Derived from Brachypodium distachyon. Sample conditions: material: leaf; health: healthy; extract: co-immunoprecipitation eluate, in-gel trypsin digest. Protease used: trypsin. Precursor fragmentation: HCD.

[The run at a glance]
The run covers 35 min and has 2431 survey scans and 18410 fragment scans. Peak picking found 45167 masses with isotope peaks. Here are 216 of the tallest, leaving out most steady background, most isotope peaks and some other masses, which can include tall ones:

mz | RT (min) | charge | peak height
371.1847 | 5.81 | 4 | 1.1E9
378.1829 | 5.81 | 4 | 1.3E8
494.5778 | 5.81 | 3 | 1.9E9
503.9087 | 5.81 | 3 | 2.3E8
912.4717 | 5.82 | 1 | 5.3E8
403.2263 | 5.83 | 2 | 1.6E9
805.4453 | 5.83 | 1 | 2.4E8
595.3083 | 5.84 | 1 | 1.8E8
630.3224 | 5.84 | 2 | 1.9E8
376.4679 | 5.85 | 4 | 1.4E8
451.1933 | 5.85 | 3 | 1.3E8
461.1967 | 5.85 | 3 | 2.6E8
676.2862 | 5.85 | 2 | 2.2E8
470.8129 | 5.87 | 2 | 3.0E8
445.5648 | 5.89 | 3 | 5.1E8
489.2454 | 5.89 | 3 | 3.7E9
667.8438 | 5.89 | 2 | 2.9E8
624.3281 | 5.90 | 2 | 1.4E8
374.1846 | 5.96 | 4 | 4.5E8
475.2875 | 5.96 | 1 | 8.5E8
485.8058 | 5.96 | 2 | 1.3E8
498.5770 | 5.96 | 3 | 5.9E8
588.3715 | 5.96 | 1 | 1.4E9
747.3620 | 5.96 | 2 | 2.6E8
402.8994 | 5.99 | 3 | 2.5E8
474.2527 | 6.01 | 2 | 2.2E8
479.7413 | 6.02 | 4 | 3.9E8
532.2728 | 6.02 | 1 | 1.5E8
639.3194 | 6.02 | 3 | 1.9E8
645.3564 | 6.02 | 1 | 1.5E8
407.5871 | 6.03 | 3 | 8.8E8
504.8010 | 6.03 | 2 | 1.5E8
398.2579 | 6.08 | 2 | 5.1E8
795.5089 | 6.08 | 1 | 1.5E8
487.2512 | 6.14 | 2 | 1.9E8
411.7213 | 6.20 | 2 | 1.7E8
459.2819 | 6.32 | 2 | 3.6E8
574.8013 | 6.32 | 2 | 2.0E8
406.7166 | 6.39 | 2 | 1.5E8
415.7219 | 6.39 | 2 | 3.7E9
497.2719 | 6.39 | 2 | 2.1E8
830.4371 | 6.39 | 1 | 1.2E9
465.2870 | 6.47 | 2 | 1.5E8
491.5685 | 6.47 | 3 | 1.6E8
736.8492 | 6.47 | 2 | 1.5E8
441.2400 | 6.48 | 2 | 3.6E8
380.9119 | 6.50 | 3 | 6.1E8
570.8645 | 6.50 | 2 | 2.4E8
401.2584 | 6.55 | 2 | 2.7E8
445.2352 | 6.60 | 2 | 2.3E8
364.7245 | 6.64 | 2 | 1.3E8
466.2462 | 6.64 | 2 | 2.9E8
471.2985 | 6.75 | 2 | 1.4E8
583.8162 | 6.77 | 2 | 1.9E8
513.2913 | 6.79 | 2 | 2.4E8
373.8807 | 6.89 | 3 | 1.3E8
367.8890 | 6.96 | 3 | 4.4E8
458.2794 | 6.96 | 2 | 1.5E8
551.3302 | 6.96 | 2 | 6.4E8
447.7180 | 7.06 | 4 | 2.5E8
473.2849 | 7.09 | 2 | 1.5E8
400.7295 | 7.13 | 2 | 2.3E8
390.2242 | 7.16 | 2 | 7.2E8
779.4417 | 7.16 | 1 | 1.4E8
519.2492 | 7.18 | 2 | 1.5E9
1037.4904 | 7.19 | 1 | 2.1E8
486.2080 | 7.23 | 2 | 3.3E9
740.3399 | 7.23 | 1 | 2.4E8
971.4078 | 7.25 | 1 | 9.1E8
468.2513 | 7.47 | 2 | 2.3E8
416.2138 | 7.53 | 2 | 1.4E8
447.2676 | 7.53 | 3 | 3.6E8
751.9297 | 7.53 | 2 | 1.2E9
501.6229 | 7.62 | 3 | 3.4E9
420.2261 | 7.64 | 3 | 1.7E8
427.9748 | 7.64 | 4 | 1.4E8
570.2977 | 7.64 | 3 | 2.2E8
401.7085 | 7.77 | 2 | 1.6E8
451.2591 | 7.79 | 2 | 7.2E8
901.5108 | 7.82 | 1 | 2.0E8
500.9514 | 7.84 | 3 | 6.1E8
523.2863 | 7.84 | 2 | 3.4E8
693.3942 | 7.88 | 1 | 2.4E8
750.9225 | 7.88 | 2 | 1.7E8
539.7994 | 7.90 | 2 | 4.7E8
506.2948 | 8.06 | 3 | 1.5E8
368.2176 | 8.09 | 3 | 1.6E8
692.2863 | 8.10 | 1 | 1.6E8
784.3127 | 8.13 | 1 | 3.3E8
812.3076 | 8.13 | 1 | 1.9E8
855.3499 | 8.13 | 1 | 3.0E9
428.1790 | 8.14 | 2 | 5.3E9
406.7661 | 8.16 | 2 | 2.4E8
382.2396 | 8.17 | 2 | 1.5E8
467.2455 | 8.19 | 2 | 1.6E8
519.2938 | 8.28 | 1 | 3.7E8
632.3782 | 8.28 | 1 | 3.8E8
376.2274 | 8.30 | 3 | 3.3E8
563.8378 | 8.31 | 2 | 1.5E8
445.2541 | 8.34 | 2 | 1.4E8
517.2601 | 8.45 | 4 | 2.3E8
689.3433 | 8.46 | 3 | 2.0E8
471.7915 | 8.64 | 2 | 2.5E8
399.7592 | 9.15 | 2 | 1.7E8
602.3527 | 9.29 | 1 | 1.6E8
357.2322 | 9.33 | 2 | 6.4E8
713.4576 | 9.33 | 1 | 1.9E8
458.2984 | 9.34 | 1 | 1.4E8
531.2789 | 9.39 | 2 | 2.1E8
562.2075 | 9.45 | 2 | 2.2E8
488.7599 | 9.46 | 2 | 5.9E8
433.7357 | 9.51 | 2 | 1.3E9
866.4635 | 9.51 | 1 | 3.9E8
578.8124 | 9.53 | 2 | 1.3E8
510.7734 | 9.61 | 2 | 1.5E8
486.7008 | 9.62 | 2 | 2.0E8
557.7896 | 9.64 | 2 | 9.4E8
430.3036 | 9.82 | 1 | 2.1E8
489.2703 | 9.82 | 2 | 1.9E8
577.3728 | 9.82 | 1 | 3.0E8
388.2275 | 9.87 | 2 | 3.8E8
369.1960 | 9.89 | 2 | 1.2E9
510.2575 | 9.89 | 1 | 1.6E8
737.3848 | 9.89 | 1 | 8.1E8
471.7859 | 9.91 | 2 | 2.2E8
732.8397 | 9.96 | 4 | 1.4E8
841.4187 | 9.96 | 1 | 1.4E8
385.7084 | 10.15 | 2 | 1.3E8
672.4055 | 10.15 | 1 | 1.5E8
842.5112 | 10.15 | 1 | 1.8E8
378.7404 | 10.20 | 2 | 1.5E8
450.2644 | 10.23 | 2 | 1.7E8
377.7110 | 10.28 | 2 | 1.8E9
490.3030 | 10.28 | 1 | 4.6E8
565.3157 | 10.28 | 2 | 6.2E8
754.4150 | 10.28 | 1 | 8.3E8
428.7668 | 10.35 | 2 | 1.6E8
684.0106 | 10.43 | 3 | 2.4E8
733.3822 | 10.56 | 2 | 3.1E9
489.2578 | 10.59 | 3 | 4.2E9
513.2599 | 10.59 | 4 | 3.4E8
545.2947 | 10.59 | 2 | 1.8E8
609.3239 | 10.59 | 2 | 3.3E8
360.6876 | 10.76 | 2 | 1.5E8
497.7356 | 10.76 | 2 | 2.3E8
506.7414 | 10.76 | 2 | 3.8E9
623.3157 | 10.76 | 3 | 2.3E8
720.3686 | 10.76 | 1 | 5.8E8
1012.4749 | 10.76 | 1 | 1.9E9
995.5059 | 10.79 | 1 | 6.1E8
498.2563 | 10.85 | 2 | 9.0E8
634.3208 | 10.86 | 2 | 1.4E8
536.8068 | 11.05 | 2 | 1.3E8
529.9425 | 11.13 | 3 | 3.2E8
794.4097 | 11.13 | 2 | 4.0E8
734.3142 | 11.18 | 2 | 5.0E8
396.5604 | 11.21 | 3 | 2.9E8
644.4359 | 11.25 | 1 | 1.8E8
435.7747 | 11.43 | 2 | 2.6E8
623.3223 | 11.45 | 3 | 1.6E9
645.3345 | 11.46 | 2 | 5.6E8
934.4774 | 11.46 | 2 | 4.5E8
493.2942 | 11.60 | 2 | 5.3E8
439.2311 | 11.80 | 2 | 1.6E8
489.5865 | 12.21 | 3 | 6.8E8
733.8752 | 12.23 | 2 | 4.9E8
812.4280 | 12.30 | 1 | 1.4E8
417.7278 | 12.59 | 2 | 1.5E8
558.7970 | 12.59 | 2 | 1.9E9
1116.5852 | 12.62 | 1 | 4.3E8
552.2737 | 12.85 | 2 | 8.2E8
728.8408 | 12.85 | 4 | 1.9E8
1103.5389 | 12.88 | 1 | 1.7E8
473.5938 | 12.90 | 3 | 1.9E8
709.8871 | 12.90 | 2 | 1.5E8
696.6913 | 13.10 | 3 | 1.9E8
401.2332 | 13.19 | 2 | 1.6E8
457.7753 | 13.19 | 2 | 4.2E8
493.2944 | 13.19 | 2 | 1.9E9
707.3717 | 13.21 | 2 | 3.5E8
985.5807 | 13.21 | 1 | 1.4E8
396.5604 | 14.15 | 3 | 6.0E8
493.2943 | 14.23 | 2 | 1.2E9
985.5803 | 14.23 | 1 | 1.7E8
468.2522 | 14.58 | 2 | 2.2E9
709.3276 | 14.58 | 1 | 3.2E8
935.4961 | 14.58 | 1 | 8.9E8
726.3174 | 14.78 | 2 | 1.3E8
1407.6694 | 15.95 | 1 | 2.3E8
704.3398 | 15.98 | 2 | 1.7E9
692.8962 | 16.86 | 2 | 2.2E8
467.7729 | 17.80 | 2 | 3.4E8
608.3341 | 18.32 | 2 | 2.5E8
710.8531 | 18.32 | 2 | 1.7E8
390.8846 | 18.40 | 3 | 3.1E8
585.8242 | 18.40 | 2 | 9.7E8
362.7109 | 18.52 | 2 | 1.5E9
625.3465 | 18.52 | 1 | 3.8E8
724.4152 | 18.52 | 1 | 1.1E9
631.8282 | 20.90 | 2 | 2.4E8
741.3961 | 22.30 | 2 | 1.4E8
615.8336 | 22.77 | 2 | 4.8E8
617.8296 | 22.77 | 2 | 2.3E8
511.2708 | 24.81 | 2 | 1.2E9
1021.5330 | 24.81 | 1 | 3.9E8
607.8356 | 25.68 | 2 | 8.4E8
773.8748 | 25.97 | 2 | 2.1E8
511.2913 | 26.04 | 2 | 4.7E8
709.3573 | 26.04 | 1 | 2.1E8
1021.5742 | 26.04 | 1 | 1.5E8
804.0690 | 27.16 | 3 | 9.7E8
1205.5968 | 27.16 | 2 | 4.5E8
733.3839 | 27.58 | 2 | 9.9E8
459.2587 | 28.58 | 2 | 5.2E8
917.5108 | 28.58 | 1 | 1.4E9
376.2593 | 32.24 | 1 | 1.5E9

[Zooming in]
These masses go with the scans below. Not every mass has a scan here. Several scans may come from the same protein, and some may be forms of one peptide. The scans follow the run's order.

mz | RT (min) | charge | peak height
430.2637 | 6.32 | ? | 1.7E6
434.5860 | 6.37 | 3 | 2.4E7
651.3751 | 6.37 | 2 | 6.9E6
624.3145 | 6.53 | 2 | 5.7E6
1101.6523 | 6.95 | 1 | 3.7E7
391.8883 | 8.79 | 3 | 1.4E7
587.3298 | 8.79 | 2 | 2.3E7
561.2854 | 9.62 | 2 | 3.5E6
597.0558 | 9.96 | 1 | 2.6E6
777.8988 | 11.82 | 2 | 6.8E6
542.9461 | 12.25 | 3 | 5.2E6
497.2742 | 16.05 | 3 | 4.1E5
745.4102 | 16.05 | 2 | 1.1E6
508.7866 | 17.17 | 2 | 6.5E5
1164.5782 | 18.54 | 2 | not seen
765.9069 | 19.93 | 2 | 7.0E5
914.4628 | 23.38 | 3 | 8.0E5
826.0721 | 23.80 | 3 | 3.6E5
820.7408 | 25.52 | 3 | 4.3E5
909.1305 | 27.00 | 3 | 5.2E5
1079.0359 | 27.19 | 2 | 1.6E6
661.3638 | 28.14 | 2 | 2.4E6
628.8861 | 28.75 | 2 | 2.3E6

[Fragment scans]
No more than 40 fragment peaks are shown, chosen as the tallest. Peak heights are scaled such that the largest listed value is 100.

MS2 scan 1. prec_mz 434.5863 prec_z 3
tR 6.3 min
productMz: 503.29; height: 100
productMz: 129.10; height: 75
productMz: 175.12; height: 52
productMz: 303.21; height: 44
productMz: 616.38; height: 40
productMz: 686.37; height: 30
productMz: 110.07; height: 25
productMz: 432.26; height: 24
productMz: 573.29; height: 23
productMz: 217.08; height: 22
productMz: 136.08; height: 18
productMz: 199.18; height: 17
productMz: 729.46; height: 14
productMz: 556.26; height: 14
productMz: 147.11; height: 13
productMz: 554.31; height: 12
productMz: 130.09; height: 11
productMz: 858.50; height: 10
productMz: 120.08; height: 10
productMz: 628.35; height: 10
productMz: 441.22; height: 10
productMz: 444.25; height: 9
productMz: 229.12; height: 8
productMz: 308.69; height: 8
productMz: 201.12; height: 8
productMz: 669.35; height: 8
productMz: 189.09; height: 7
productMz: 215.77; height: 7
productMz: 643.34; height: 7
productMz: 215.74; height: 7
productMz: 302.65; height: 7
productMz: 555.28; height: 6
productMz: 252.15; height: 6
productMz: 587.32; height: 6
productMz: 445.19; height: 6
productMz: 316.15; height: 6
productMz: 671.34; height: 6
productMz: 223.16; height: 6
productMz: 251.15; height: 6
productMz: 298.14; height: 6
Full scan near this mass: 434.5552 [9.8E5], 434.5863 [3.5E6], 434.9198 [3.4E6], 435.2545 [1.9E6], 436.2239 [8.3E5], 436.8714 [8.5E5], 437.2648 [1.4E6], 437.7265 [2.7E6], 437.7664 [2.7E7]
Matches:
* KSEVELIAEKR (confidence 0.99)
Assignments: {"y(1)": 175.12, "y(2)": 303.21, "y(3)": 432.26, "y(4)": 503.29, "y(4)^2+": 252.15, "y(5)": 616.38, "y(5)^2+": 308.69, "y(6)": 729.46, "y(7)": 858.50, "y(10)^2+": 587.32, "b(4)": 444.25, "b(5)": 573.29, "b(6)": 686.37, "b(5)-18": 555.28, "b(5)-17": 556.26, "b(6)-17": 669.35, "int SE-28": 189.09, "int EV-28": 201.12, "int SE": 217.08, "int EV": 229.12, "int SEV-18": 298.14, "int SEV": 316.15, "int SEVE": 445.19}

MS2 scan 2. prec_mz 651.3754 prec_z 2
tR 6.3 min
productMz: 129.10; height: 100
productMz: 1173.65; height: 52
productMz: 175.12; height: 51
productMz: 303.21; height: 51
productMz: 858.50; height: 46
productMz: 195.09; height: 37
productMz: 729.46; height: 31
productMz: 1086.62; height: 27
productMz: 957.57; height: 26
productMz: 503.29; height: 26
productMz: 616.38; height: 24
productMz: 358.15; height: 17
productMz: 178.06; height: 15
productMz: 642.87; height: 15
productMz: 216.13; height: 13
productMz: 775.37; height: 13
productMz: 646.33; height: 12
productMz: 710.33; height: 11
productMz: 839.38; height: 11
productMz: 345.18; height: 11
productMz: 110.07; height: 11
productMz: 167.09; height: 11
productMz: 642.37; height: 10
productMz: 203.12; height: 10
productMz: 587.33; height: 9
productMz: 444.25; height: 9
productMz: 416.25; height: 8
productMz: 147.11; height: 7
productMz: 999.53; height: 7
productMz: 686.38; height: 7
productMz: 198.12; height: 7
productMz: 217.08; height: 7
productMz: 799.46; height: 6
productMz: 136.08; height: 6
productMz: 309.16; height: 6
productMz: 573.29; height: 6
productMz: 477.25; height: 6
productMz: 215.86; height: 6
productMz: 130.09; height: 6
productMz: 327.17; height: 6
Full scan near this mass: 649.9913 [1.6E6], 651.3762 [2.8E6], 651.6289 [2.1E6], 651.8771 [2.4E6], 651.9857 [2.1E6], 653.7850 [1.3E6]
Same neutral mass as scan 1, in a different charge state and at about the same time. The peaks in common include that scan's b(6), y(1), y(2), y(4), y(5), y(6), y(7) and y(10)^2+.
Matches:
* KSEVELIAEKR (confidence 0.99)
Assignments: {"y(1)": 175.12, "y(2)": 303.21, "y(4)": 503.29, "y(5)": 616.38, "y(6)": 729.46, "y(7)": 858.50, "y(8)": 957.57, "y(9)": 1086.62, "y(10)": 1173.65, "y(10)^2+": 587.33, "b(2)": 216.13, "b(3)": 345.18, "b(4)": 444.25, "b(5)": 573.29, "b(6)": 686.38, "b(7)": 799.46, "b(9)": 999.53, "b(2)-18": 198.12, "b(3)-18": 327.17, "a(4)": 416.25, "precursor-18^2+": 642.37, "int SE": 217.08, "precursor-18^2+ isotope": 642.87}

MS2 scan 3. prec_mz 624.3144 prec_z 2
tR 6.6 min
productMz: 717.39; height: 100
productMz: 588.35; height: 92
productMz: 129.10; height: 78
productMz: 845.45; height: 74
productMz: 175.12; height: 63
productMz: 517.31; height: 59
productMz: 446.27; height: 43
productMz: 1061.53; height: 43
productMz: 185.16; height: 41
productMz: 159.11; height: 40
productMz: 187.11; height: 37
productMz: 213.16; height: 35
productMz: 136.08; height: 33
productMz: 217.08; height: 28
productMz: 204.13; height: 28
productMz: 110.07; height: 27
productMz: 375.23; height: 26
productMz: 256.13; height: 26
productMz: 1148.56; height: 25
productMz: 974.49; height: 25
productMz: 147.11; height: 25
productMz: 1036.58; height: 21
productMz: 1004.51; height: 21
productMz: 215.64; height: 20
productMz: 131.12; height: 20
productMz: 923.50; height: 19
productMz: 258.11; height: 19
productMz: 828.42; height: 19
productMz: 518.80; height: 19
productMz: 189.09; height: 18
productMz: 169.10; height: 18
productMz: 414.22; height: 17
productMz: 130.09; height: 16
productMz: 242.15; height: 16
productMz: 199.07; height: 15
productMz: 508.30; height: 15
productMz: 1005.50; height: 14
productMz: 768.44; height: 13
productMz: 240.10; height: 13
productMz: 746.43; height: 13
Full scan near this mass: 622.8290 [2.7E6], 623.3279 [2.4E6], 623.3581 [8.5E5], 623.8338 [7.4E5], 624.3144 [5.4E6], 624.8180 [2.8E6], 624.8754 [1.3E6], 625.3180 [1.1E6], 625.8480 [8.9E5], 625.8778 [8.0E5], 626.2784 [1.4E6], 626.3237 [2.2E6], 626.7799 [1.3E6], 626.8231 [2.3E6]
Matches:
* VSSEQEAAATVR (confidence 0.99)
Assignments: {"y(1)": 175.12, "y(3)": 375.23, "y(4)": 446.27, "y(5)": 517.31, "y(6)": 588.35, "y(7)": 717.39, "y(8)": 845.45, "y(9)": 974.49, "y(10)": 1061.53, "y(11)": 1148.56, "b(2)": 187.11, "y(8)-17": 828.42, "y(8)-18^2+": 414.22, "b(2)-18": 169.10, "b(3)-18": 256.13, "a(2)": 159.11, "int SE-28": 189.09, "int SE-18": 199.07, "int SE": 217.08, "int EQ-18": 240.10, "int EQ": 258.11}

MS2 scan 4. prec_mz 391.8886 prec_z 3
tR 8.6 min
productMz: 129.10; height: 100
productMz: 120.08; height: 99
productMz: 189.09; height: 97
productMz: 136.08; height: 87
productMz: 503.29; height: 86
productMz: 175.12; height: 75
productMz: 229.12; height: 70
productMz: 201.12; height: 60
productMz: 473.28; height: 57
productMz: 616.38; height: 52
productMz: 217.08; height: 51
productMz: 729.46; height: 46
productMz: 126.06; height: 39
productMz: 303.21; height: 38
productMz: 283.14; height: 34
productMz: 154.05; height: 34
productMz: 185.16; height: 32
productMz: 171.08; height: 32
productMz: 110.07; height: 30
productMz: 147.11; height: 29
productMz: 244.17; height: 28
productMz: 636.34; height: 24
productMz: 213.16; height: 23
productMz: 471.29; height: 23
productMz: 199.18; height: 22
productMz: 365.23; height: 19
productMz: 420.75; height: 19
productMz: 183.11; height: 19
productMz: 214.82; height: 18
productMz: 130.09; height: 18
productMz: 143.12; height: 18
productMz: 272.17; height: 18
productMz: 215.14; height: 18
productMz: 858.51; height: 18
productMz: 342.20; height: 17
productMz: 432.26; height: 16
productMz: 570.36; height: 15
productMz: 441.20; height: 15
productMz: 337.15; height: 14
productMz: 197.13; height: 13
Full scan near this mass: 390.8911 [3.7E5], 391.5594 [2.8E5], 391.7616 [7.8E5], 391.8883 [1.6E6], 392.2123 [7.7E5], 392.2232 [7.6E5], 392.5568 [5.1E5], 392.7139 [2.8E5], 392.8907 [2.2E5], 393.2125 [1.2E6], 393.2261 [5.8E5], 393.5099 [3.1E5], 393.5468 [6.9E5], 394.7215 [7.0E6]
Relative to scan 2, this peptide measures about 128.09 Da lighter. Shared peaks include scan 2's y(1), y(2), y(4), y(5), y(6) and y(7). Moved by the same mass: scan 2's b(3) to 217.08 (b(2) here).
Matches:
* SEVELIAEKR (confidence 0.99)
Assignments: {"y(1)": 175.12, "y(2)": 303.21, "y(3)": 432.26, "y(4)": 503.29, "y(5)": 616.38, "y(6)": 729.46, "y(6)^2+": 365.23, "y(7)": 858.51, "b(2)": 217.08, "y(7)-18^2+": 420.75, "a(2)": 189.09, "int VEL": 342.20}

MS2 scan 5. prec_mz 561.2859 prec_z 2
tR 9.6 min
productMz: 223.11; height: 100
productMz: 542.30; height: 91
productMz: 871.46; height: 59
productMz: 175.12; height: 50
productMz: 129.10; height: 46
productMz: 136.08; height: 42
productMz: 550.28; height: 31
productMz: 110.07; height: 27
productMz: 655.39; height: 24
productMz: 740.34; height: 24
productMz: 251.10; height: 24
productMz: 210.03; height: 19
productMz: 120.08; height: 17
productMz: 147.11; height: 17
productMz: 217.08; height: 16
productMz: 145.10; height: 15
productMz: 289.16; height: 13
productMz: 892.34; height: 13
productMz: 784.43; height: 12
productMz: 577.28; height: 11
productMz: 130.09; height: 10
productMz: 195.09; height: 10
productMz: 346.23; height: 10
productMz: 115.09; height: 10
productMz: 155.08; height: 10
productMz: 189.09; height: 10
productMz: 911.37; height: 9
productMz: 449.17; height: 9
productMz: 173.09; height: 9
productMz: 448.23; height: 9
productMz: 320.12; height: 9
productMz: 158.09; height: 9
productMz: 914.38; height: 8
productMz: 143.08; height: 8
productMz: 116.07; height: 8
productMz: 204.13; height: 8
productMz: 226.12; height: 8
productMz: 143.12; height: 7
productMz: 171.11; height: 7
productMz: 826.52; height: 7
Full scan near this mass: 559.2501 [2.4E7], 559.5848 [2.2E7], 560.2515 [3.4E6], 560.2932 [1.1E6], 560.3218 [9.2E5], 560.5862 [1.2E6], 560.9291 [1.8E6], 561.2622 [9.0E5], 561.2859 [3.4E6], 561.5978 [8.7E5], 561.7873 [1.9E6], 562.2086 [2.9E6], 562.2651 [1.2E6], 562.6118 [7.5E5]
Matches:
* SYSELPQAAR (confidence 0.99)
Assignments: {"y(1)": 175.12, "y(5)": 542.30, "y(6)": 655.39, "y(7)": 784.43, "y(8)": 871.46, "b(2)": 251.10, "y(1)-17": 158.09, "b(3)-18": 320.12, "b(4)-18": 449.17, "a(2)": 223.11, "int AA-28": 115.09, "int AA": 143.08, "int SE-28": 189.09, "int SE": 217.08, "int PQ": 226.12, "immonium Y": 136.08}

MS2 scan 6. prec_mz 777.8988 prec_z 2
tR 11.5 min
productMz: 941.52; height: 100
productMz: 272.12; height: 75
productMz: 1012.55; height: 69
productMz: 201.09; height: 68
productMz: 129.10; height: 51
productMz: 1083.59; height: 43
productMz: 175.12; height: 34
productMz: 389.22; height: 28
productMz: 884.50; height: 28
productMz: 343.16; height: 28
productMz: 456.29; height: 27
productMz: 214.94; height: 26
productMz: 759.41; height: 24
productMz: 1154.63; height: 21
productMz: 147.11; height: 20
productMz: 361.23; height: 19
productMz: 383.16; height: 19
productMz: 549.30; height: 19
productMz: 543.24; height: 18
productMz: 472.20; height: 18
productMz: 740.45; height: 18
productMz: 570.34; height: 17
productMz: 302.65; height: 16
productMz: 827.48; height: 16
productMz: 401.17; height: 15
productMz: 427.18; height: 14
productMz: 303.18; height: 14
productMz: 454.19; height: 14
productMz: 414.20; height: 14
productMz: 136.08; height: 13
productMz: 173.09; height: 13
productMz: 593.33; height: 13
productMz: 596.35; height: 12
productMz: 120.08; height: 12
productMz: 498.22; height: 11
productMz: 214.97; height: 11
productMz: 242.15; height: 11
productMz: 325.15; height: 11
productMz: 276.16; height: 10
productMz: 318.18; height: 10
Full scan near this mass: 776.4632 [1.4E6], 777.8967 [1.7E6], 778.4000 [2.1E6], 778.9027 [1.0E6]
Matches:
* AEAEAAAGGSGINPAIR (confidence 0.99)
Assignments: {"y(1)": 175.12, "y(4)": 456.29, "y(5)": 570.34, "y(7)": 740.45, "y(8)": 827.48, "y(9)": 884.50, "y(10)": 941.52, "y(11)": 1012.55, "y(12)": 1083.59, "y(13)": 1154.63, "b(2)": 201.09, "b(3)": 272.12, "b(4)": 401.17, "b(5)": 472.20, "b(6)": 543.24, "b(4)-18": 383.16, "b(5)-18": 454.19, "a(2)": 173.09, "int AEAA": 343.16}

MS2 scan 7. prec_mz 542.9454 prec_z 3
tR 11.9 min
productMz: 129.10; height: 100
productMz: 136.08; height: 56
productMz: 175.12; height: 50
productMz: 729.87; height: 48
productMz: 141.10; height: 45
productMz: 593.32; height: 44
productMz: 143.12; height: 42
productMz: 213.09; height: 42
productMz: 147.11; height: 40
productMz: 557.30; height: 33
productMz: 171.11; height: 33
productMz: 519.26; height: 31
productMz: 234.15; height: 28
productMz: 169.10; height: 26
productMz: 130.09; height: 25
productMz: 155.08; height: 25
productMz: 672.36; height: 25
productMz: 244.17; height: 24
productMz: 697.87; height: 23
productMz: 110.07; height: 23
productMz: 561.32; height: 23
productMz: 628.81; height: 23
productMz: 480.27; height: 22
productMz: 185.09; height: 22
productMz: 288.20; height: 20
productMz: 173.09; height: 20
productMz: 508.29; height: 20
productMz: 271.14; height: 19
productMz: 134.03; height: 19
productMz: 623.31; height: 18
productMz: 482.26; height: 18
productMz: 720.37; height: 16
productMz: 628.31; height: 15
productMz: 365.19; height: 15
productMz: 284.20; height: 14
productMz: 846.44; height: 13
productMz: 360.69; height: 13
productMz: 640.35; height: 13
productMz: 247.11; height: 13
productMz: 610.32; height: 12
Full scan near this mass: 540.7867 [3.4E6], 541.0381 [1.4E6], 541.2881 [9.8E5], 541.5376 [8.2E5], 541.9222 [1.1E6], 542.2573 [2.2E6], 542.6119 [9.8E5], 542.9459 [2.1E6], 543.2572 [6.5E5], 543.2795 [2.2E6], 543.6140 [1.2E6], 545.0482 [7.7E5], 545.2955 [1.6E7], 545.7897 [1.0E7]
Matches:
* APDGTPEIRPLDM[Oxidation]AK (confidence 0.99)
Assignments: {"y(1)": 147.11, "y(3)": 365.19, "y(8)^2+": 480.27, "y(10)^2+": 593.32, "y(12)^2+": 672.36, "y(13)^2+": 729.87, "y(14)^3+": 519.26, "b(2)": 169.10, "y(1)-18": 129.10, "y(1)-17": 130.09, "y(10)-64^2+": 561.32, "y(12)-64^2+": 640.35, "y(13)-64^2+": 697.87, "b(12)-17^2+": 623.31, "a(2)": 141.10}

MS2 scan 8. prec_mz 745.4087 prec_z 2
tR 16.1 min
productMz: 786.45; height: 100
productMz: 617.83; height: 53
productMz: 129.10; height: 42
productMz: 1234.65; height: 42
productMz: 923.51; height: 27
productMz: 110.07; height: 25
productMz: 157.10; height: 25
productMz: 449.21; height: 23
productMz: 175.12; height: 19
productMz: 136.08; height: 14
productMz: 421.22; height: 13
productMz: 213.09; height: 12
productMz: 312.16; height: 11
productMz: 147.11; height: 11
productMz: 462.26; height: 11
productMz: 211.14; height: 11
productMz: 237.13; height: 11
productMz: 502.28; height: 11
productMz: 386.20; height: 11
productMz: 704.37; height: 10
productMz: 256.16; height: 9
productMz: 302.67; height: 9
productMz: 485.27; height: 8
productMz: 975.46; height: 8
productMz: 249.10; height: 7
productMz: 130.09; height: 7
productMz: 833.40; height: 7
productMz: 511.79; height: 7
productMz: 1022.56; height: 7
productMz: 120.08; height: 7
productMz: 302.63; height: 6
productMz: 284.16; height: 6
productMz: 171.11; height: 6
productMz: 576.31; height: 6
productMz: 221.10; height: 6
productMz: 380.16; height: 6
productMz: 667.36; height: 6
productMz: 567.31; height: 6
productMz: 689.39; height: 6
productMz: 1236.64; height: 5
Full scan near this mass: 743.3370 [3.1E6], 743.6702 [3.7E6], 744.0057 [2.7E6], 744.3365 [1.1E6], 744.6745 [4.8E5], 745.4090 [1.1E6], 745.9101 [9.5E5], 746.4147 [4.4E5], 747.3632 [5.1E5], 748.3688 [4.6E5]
Matches:
* GVVPDVHPLSATAAR (confidence 0.99)
Assignments: {"y(1)": 175.12, "y(6)": 576.31, "y(7)": 689.39, "y(8)": 786.45, "y(9)": 923.51, "y(9)^2+": 462.26, "y(10)": 1022.56, "y(10)^2+": 511.79, "y(12)": 1234.65, "y(12)^2+": 617.83, "y(13)^2+": 667.36, "b(2)": 157.10, "b(3)": 256.16, "b(6)": 567.31, "b(7)": 704.37, "a(2)": 129.10, "int PL": 211.14, "int PD": 213.09, "int VH": 237.13, "int VPD": 312.16, "int PDVH": 449.21, "immonium H": 110.07}

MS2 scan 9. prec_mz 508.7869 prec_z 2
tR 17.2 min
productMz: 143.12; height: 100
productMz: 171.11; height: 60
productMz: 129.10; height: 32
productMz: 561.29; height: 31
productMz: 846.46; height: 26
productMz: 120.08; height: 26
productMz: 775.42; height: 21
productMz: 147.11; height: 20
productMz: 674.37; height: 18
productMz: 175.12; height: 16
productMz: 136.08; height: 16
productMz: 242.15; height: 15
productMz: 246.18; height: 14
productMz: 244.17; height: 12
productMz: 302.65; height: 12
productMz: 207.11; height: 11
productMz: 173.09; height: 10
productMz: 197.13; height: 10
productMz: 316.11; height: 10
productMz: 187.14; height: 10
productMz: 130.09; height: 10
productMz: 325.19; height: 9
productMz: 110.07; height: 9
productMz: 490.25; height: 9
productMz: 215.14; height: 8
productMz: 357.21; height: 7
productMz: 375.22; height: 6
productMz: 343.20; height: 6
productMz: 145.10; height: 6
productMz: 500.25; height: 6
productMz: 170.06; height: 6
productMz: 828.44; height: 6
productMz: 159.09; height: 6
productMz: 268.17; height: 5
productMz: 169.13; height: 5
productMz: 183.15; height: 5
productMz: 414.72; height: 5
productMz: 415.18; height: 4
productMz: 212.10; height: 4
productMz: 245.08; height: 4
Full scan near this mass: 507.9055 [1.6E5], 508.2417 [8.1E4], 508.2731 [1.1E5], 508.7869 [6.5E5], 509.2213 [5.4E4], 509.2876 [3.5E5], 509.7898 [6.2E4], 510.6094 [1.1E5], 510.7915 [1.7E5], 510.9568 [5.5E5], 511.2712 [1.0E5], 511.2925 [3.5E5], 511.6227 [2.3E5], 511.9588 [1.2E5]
Matches:
* GLATIADEVK (confidence 0.99)
Assignments: {"y(1)": 147.11, "y(2)": 246.18, "y(3)": 375.22, "y(4)": 490.25, "y(5)": 561.29, "y(6)": 674.37, "y(7)": 775.42, "y(8)": 846.46, "b(2)": 171.11, "b(3)": 242.15, "b(4)": 343.20, "y(1)-18": 129.10, "y(1)-17": 130.09, "y(3)-18": 357.21, "y(8)-18^2+": 414.72, "b(4)-18": 325.19, "a(2)": 143.12, "int AT-28": 145.10, "int AT": 173.09, "int TI-28": 187.14, "int TI-18": 197.13, "int TI": 215.14, "int DE": 245.08, "int ADE": 316.11, "int ADEV": 415.18}

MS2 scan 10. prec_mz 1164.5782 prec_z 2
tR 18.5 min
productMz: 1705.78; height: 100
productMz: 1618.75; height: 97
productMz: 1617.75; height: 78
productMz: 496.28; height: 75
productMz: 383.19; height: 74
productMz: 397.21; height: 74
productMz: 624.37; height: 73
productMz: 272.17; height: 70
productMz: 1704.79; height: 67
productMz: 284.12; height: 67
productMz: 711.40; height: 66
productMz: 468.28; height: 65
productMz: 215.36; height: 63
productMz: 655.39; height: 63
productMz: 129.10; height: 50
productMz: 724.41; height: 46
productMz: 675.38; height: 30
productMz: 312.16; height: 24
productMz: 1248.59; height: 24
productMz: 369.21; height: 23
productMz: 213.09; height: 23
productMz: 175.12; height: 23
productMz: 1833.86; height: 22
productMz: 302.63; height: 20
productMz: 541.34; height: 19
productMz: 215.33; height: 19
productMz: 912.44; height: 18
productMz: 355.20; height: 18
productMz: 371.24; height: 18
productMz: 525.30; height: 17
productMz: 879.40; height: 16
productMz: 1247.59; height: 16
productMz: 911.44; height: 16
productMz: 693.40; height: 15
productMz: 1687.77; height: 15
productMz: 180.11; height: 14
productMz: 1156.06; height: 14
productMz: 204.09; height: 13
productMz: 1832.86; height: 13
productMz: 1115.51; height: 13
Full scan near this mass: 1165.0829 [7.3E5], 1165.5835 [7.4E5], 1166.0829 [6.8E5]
Matches:
* VPDALKSPTGDEAYNDNGLVPR (confidence 0.99)
Assignments: {"y(1)": 175.12, "y(2)": 272.17, "y(3)": 371.24, "y(5)": 541.34, "y(6)": 655.39, "y(11)": 1247.59, "y(15)": 1617.75, "y(16)": 1704.79, "y(17)": 1832.86, "b(3)": 312.16, "b(4)": 383.19, "b(5)": 496.28, "b(6)": 624.37, "b(7)": 711.40, "b(7)-18": 693.40, "a(4)": 355.20, "a(5)": 468.28, "precursor-17^2+": 1156.06, "int PD": 213.09, "int PDA": 284.12, "int PDAL": 397.21, "int PDALK": 525.30, "y(11) isotope": 1248.59, "y(15) isotope": 1618.75, "y(16) isotope": 1705.78, "y(17) isotope": 1833.86}

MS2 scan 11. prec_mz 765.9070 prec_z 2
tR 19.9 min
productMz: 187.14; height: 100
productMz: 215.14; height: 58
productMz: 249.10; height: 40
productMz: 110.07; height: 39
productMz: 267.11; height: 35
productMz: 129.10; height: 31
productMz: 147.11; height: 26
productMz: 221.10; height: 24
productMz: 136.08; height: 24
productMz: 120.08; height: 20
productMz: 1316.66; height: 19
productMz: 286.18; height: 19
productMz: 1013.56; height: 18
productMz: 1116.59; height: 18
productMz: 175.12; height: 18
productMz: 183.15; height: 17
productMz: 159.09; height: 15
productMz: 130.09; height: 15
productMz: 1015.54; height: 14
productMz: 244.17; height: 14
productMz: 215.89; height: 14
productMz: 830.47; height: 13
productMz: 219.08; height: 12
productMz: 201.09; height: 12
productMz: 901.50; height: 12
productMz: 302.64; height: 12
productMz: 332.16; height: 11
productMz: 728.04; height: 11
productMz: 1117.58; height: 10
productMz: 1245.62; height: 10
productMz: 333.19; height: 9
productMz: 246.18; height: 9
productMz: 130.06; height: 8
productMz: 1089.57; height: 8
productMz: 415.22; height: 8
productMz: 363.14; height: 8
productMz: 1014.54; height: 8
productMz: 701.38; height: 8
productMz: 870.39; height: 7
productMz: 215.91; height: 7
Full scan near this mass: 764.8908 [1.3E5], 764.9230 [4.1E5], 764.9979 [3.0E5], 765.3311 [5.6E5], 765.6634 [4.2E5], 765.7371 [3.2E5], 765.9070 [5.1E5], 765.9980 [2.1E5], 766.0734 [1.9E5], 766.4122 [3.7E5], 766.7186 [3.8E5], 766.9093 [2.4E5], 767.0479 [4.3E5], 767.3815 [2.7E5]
Matches:
* TLAETNANLDEIVK (confidence 0.99)
Assignments: {"y(1)": 147.11, "y(2)": 246.18, "y(7)": 830.47, "y(8)": 901.50, "y(9)": 1015.54, "y(10)": 1116.59, "y(11)": 1245.62, "y(12)": 1316.66, "b(2)": 215.14, "b(3)": 286.18, "b(4)": 415.22, "y(1)-18": 129.10, "y(1)-17": 130.09, "a(2)": 187.14, "int AE": 201.09}

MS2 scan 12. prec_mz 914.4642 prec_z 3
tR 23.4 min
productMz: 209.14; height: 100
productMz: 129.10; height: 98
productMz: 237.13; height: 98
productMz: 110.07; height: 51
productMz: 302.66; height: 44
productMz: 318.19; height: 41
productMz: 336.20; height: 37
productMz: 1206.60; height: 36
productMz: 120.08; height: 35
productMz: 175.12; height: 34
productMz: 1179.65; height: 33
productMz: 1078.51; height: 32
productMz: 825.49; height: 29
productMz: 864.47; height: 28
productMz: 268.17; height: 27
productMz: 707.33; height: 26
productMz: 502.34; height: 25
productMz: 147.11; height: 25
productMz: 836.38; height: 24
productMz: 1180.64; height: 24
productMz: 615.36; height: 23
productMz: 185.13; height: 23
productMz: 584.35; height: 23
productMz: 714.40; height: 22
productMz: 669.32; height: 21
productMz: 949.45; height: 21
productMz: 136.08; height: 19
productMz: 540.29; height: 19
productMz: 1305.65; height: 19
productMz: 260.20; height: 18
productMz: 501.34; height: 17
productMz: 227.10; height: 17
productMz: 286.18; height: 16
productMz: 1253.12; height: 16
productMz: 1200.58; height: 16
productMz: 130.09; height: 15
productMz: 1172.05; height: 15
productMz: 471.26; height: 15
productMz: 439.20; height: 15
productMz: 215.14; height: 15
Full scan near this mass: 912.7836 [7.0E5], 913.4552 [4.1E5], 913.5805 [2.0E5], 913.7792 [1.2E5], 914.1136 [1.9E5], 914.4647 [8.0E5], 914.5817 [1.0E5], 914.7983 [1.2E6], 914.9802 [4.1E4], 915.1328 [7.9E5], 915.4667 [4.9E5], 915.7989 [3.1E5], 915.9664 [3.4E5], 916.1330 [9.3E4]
Matches:
* HVVFGHVLEGM[Oxidation]DVVKELESQETSR (confidence 0.90)
Assignments: {"y(1)": 175.12, "y(6)": 707.33, "y(7)": 836.38, "y(8)": 949.45, "y(9)": 1078.51, "y(10)": 1206.60, "y(11)": 1305.65, "y(22)^2+": 1253.12, "b(2)": 237.13, "b(3)": 336.20, "b(5)": 540.29, "b(12)^2+": 669.32, "b(3)-18": 318.19, "a(2)": 209.14, "immonium H": 110.07, "immonium F": 120.08}

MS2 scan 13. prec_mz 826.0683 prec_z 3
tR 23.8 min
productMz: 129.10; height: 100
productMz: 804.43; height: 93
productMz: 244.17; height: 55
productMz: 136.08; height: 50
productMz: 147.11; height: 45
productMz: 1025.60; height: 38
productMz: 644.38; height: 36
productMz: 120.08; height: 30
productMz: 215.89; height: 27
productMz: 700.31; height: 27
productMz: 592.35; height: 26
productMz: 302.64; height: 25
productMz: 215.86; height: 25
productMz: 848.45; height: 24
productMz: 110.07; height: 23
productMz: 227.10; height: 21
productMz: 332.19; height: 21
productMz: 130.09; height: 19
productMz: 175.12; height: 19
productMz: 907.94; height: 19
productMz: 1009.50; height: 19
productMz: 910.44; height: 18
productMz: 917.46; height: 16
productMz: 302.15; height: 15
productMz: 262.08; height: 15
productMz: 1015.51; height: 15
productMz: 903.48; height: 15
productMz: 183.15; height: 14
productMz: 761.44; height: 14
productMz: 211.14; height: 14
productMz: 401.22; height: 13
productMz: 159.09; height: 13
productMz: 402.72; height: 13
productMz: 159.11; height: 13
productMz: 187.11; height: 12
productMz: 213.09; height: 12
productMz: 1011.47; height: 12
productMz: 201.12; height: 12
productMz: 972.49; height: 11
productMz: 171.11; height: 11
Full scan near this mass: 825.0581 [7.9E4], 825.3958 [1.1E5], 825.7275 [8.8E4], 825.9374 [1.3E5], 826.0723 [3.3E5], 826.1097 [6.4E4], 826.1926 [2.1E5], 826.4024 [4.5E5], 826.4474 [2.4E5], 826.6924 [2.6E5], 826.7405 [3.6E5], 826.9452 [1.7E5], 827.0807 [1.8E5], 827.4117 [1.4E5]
Matches:
* VSNM[Oxidation]TIWGNHSTTQVPDFLNAK (confidence 0.90)
Assignments: {"y(1)": 147.11, "y(3)": 332.19, "y(5)": 592.35, "y(7)": 804.43, "y(7)^2+": 402.72, "y(8)": 903.48, "y(16)^2+": 907.94, "b(2)": 187.11, "y(1)-18": 129.10, "y(1)-17": 130.09, "y(2)-17": 201.12, "a(2)": 159.11, "int TIW": 401.22, "immonium H": 110.07, "immonium F": 120.08, "immonium W": 159.09}

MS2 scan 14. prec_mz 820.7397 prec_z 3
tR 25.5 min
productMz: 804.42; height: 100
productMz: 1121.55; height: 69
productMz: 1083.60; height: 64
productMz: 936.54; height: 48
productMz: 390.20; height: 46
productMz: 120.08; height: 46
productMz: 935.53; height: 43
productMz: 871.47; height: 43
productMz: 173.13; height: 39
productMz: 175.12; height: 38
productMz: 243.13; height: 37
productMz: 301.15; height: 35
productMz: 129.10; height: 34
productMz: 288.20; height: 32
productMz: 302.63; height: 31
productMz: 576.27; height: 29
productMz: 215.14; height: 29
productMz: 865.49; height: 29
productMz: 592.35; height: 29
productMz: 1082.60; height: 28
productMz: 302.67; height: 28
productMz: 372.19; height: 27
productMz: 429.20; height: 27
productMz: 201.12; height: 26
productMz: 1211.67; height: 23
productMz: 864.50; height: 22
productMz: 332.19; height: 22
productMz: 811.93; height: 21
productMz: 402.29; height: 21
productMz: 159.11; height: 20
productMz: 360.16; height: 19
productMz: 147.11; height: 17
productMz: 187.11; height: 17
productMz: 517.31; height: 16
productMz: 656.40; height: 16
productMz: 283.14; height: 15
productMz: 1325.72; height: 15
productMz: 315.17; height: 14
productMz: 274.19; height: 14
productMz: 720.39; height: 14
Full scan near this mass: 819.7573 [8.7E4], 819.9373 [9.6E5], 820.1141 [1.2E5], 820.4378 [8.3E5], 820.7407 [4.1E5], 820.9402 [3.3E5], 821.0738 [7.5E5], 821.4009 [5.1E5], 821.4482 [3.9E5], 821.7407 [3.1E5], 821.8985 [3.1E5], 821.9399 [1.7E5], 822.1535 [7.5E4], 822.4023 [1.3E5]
Relative to scan 13, this peptide measures about 15.99 Da lighter. Recurring here: that scan's b(2), y(1), y(3), y(5) and y(7).
Matches:
* VSNMTIWGNHSTTQVPDFLNAK (confidence 0.90)
Assignments: {"y(1)": 147.11, "y(3)": 332.19, "y(5)": 592.35, "y(7)": 804.42, "b(2)": 187.11, "b(3)": 301.15, "y(1)-18": 129.10, "y(2)-17": 201.12, "y(3)-17": 315.17, "b(3)-18": 283.14, "a(2)": 159.11, "int PDF": 360.16, "immonium F": 120.08}
Probably mixed in: SLNNQFASFIDKVR/2 at m/z 819.94, with y(1) 175.12, y(2) 274.19, y(3) 402.29, y(4) 517.31, y(7) 864.50, y(8) 935.53, y(9) 1082.60

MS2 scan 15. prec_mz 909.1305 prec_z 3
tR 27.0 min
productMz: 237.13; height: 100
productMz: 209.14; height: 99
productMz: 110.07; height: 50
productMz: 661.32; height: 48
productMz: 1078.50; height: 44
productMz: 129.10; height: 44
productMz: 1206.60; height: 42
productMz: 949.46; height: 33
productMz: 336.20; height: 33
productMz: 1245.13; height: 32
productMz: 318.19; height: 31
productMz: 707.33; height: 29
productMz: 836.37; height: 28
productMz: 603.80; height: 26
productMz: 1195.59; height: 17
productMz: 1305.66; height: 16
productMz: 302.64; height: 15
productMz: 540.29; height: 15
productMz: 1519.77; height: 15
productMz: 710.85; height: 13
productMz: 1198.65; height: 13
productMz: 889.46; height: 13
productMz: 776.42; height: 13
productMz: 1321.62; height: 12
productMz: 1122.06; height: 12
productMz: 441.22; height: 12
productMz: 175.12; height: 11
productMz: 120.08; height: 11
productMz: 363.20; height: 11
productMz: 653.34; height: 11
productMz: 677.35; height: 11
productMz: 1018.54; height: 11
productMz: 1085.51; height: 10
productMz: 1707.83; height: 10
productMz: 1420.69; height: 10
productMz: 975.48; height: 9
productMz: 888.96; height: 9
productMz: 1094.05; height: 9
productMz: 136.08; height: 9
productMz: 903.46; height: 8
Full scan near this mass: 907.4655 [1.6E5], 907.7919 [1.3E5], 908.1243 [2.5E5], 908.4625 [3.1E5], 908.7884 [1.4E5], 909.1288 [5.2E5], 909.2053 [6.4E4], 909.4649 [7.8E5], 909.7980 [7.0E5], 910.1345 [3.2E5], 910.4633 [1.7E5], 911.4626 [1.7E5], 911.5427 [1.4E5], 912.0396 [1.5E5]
Against scan 12, the neutral mass is about 16.00 Da lighter. Shared peaks include that scan's b(3), b(5), y(1), y(6), y(7), y(8), y(9) and y(11). Shifted by that mass, divided by the ion's charge: scan 12's b(12)^2+ to 661.32, y(22)^2+ to 1245.13.
Matches:
* HVVFGHVLEGMDVVKELESQETSR (confidence 0.99)
Assignments: {"y(1)": 175.12, "y(3)": 363.20, "y(6)": 707.33, "y(7)": 836.37, "y(8)": 949.46, "y(9)": 1078.50, "y(11)": 1305.66, "y(11)^2+": 653.34, "y(15)": 1707.83, "y(17)^2+": 975.48, "y(20)^2+": 1122.06, "y(21)^2+": 1195.59, "y(22)^2+": 1245.13, "b(2)": 237.13, "b(3)": 336.20, "b(5)": 540.29, "b(6)": 677.35, "b(7)": 776.42, "b(9)": 1018.54, "b(11)": 1206.60, "b(11)^2+": 603.80, "b(12)": 1321.62, "b(12)^2+": 661.32, "b(13)": 1420.69, "b(13)^2+": 710.85, "b(14)": 1519.77, "b(16)^2+": 888.96, "b(3)-18": 318.19, "a(2)": 209.14, "precursor-17^3+": 903.46, "immonium H": 110.07, "immonium F": 120.08, "b(16)^2+ isotope": 889.46}

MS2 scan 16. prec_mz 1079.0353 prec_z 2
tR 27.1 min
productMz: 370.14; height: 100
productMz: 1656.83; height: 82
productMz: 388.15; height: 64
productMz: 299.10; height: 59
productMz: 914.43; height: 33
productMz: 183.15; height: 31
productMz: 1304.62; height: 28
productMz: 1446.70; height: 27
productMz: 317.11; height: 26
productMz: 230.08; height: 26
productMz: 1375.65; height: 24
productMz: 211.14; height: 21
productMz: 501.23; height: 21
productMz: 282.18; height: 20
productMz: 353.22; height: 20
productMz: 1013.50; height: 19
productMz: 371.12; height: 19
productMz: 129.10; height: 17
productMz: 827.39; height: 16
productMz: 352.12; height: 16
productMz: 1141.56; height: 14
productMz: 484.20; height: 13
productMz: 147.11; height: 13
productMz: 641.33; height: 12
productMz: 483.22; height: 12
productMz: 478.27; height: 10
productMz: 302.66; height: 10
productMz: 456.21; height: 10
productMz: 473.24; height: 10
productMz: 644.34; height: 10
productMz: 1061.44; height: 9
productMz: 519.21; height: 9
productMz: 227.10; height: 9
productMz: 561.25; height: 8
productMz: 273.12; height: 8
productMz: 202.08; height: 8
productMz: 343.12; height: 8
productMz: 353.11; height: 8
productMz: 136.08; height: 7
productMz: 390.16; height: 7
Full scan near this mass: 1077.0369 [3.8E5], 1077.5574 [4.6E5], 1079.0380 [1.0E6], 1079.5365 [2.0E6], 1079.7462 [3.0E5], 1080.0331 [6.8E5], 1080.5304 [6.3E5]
Matches:
* DNSALPIAAYQVSGEYSMIK (confidence 0.99)
Assignments: {"y(1)": 147.11, "y(4)": 478.27, "y(5)": 641.33, "y(7)": 827.39, "y(8)": 914.43, "y(9)": 1013.50, "y(10)": 1141.56, "y(11)": 1304.62, "y(12)": 1375.65, "y(13)": 1446.70, "y(15)": 1656.83, "b(2)": 230.08, "b(3)": 317.11, "b(4)": 388.15, "b(5)": 501.23, "y(1)-18": 129.10, "b(3)-18": 299.10, "b(4)-18": 370.14, "b(4)-17": 371.12, "b(5)-18": 483.22, "b(5)-17": 484.20, "a(2)": 202.08, "a(5)": 473.24, "int LP-28": 183.15, "int LP": 211.14, "int NSA": 273.12, "int ALP": 282.18, "int PIAA": 353.22, "int PIAAYQ": 644.34, "immonium Y": 136.08}

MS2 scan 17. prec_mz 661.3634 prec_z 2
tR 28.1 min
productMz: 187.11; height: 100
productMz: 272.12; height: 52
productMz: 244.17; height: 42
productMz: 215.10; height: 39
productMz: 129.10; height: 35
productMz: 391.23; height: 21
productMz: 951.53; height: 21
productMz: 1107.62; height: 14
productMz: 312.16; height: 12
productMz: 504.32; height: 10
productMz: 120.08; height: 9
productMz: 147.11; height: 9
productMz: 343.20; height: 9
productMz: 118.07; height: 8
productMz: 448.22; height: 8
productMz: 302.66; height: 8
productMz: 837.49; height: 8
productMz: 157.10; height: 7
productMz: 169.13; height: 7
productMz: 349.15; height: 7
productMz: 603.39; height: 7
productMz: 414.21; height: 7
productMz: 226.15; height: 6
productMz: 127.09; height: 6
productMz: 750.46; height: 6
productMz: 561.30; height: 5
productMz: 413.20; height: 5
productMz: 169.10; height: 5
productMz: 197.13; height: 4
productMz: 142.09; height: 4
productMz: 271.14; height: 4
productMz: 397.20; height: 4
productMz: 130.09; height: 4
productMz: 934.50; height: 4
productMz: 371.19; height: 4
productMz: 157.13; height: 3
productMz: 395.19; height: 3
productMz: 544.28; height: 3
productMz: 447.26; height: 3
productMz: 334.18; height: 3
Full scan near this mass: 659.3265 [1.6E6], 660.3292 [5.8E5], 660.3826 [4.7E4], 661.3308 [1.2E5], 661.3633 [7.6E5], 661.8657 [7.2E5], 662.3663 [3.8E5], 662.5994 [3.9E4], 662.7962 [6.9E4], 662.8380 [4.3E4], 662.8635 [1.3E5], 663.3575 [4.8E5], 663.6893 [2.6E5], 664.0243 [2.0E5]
Matches:
* DVGVNSFVLFPK (confidence 0.99)
Assignments: {"y(1)": 147.11, "y(2)": 244.17, "y(3)": 391.23, "y(4)": 504.32, "y(5)": 603.39, "y(6)": 750.46, "y(7)": 837.49, "y(8)": 951.53, "y(10)": 1107.62, "b(2)": 215.10, "b(3)": 272.12, "b(4)": 371.19, "y(1)-18": 129.10, "y(1)-17": 130.09, "y(2)-18": 226.15, "y(8)-17": 934.50, "a(2)": 187.11, "a(4)": 343.20, "int VG": 157.10, "int GVN": 271.14, "int SFV": 334.18, "int NSF": 349.15, "int SFVL": 447.26, "int VNSF": 448.22, "immonium F": 120.08}

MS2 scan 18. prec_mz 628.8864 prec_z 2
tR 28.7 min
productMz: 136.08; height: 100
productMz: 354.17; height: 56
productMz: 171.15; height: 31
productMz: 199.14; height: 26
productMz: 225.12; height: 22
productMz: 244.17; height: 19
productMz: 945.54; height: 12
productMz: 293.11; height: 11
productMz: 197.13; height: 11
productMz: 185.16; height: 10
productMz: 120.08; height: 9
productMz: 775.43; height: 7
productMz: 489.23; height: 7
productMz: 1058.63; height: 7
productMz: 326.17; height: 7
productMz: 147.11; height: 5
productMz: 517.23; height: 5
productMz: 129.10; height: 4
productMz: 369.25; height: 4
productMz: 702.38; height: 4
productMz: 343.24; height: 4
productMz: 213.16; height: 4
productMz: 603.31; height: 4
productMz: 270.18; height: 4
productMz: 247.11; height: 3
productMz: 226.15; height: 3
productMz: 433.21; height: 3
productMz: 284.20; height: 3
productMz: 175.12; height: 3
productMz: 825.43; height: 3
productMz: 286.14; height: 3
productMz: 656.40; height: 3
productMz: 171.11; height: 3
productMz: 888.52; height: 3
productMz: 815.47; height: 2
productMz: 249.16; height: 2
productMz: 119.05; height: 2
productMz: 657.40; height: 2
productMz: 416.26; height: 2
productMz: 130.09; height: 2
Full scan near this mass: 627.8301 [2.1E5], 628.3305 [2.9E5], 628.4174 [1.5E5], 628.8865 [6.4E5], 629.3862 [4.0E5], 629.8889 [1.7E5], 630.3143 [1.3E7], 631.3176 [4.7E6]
Matches:
* VVIGLFGEVVPK (confidence 0.99)
Assignments: {"y(1)": 147.11, "y(2)": 244.17, "y(3)": 343.24, "y(7)": 775.43, "y(8)": 888.52, "y(9)": 945.54, "y(10)": 1058.63, "b(2)": 199.14, "b(4)": 369.25, "b(8)": 815.47, "y(1)-18": 129.10, "y(1)-17": 130.09, "y(2)-18": 226.15, "a(2)": 171.15, "int VIG": 270.18, "int IGL": 284.20, "int GEV": 286.14, "int FGEV": 433.21, "immonium F": 120.08}

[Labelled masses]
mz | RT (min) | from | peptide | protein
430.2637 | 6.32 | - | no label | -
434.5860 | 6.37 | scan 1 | KSEVELIAEKR | malate dehydrogenase (NADP(+)) (I1I014)
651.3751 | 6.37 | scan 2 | KSEVELIAEKR | malate dehydrogenase (NADP(+)) (I1I014)
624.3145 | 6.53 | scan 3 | VSSEQEAAATVR | Delta-aminolevulinic acid dehydratase (I1GKA8)
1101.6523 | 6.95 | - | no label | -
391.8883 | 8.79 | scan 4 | SEVELIAEKR | malate dehydrogenase (NADP(+)) (I1I014)
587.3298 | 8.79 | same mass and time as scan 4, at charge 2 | SEVELIAEKR | malate dehydrogenase (NADP(+)) (I1I014)
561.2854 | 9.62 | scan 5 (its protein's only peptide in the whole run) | SYSELPQAAR | Adenylosuccinate synthetase, chloroplastic (I1H951) (rests on one peptide)
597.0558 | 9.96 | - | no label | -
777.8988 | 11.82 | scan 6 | AEAEAAAGGSGINPAIR | Iron-binding zinc finger CDGSH type domain-containing protein (I1GUN7)
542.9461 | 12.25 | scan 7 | APDGTPEIRPLDM[Oxidation]AK | Delta-aminolevulinic acid dehydratase (I1GKA8)
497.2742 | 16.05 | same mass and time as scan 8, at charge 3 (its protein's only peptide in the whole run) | GVVPDVHPLSATAAR | 2-hydroxyacyl-CoA lyase (I1HD68) (rests on one peptide)
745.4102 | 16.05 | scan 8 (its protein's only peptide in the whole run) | GVVPDVHPLSATAAR | 2-hydroxyacyl-CoA lyase (I1HD68) (rests on one peptide)
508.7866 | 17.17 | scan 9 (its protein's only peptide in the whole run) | GLATIADEVK | Acetyltransferase component of pyruvate dehydrogenase complex (A0A0Q3K692) (rests on one peptide)
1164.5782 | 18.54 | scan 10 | VPDALKSPTGDEAYNDNGLVPR | Delta-aminolevulinic acid dehydratase (I1GKA8)
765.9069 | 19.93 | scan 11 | TLAETNANLDEIVK | Xylose isomerase (I1GRE7)
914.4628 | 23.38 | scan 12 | HVVFGHVLEGM[Oxidation]DVVKELESQETSR | Peptidyl-prolyl cis-trans isomerase (I1HEN6)
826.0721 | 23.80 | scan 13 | VSNM[Oxidation]TIWGNHSTTQVPDFLNAK | malate dehydrogenase (NADP(+)) (I1I014)
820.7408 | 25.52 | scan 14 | VSNMTIWGNHSTTQVPDFLNAK | malate dehydrogenase (NADP(+)) (I1I014)
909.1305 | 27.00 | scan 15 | HVVFGHVLEGMDVVKELESQETSR | Peptidyl-prolyl cis-trans isomerase (I1HEN6)
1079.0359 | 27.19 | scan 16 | DNSALPIAAYQVSGEYSMIK | Delta-aminolevulinic acid dehydratase (I1GKA8)
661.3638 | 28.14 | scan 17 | DVGVNSFVLFPK | Delta-aminolevulinic acid dehydratase (I1GKA8)
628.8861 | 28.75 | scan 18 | VVIGLFGEVVPK | Peptidyl-prolyl cis-trans isomerase (I1HEN6)

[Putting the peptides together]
- Scans 1, 2, 4, 13 and 14: 3 peptides of malate dehydrogenase (NADP(+)) (LOC100837587, I1I014). These scans cover residues 271-292 and 405-415 of its 440 residues.
- Scans 3, 7, 10, 16 and 17: 5 peptides of Delta-aminolevulinic acid dehydratase (LOC100843029, I1GKA8). These scans cover residues 46-57, 87-101, 165-198 and 360-379 of its 427 residues.
- Scans 12, 15 and 18: 2 peptides of Peptidyl-prolyl cis-trans isomerase (LOC100838780, I1HEN6). These scans cover residues 90-101 and 196-219 of its 239 residues.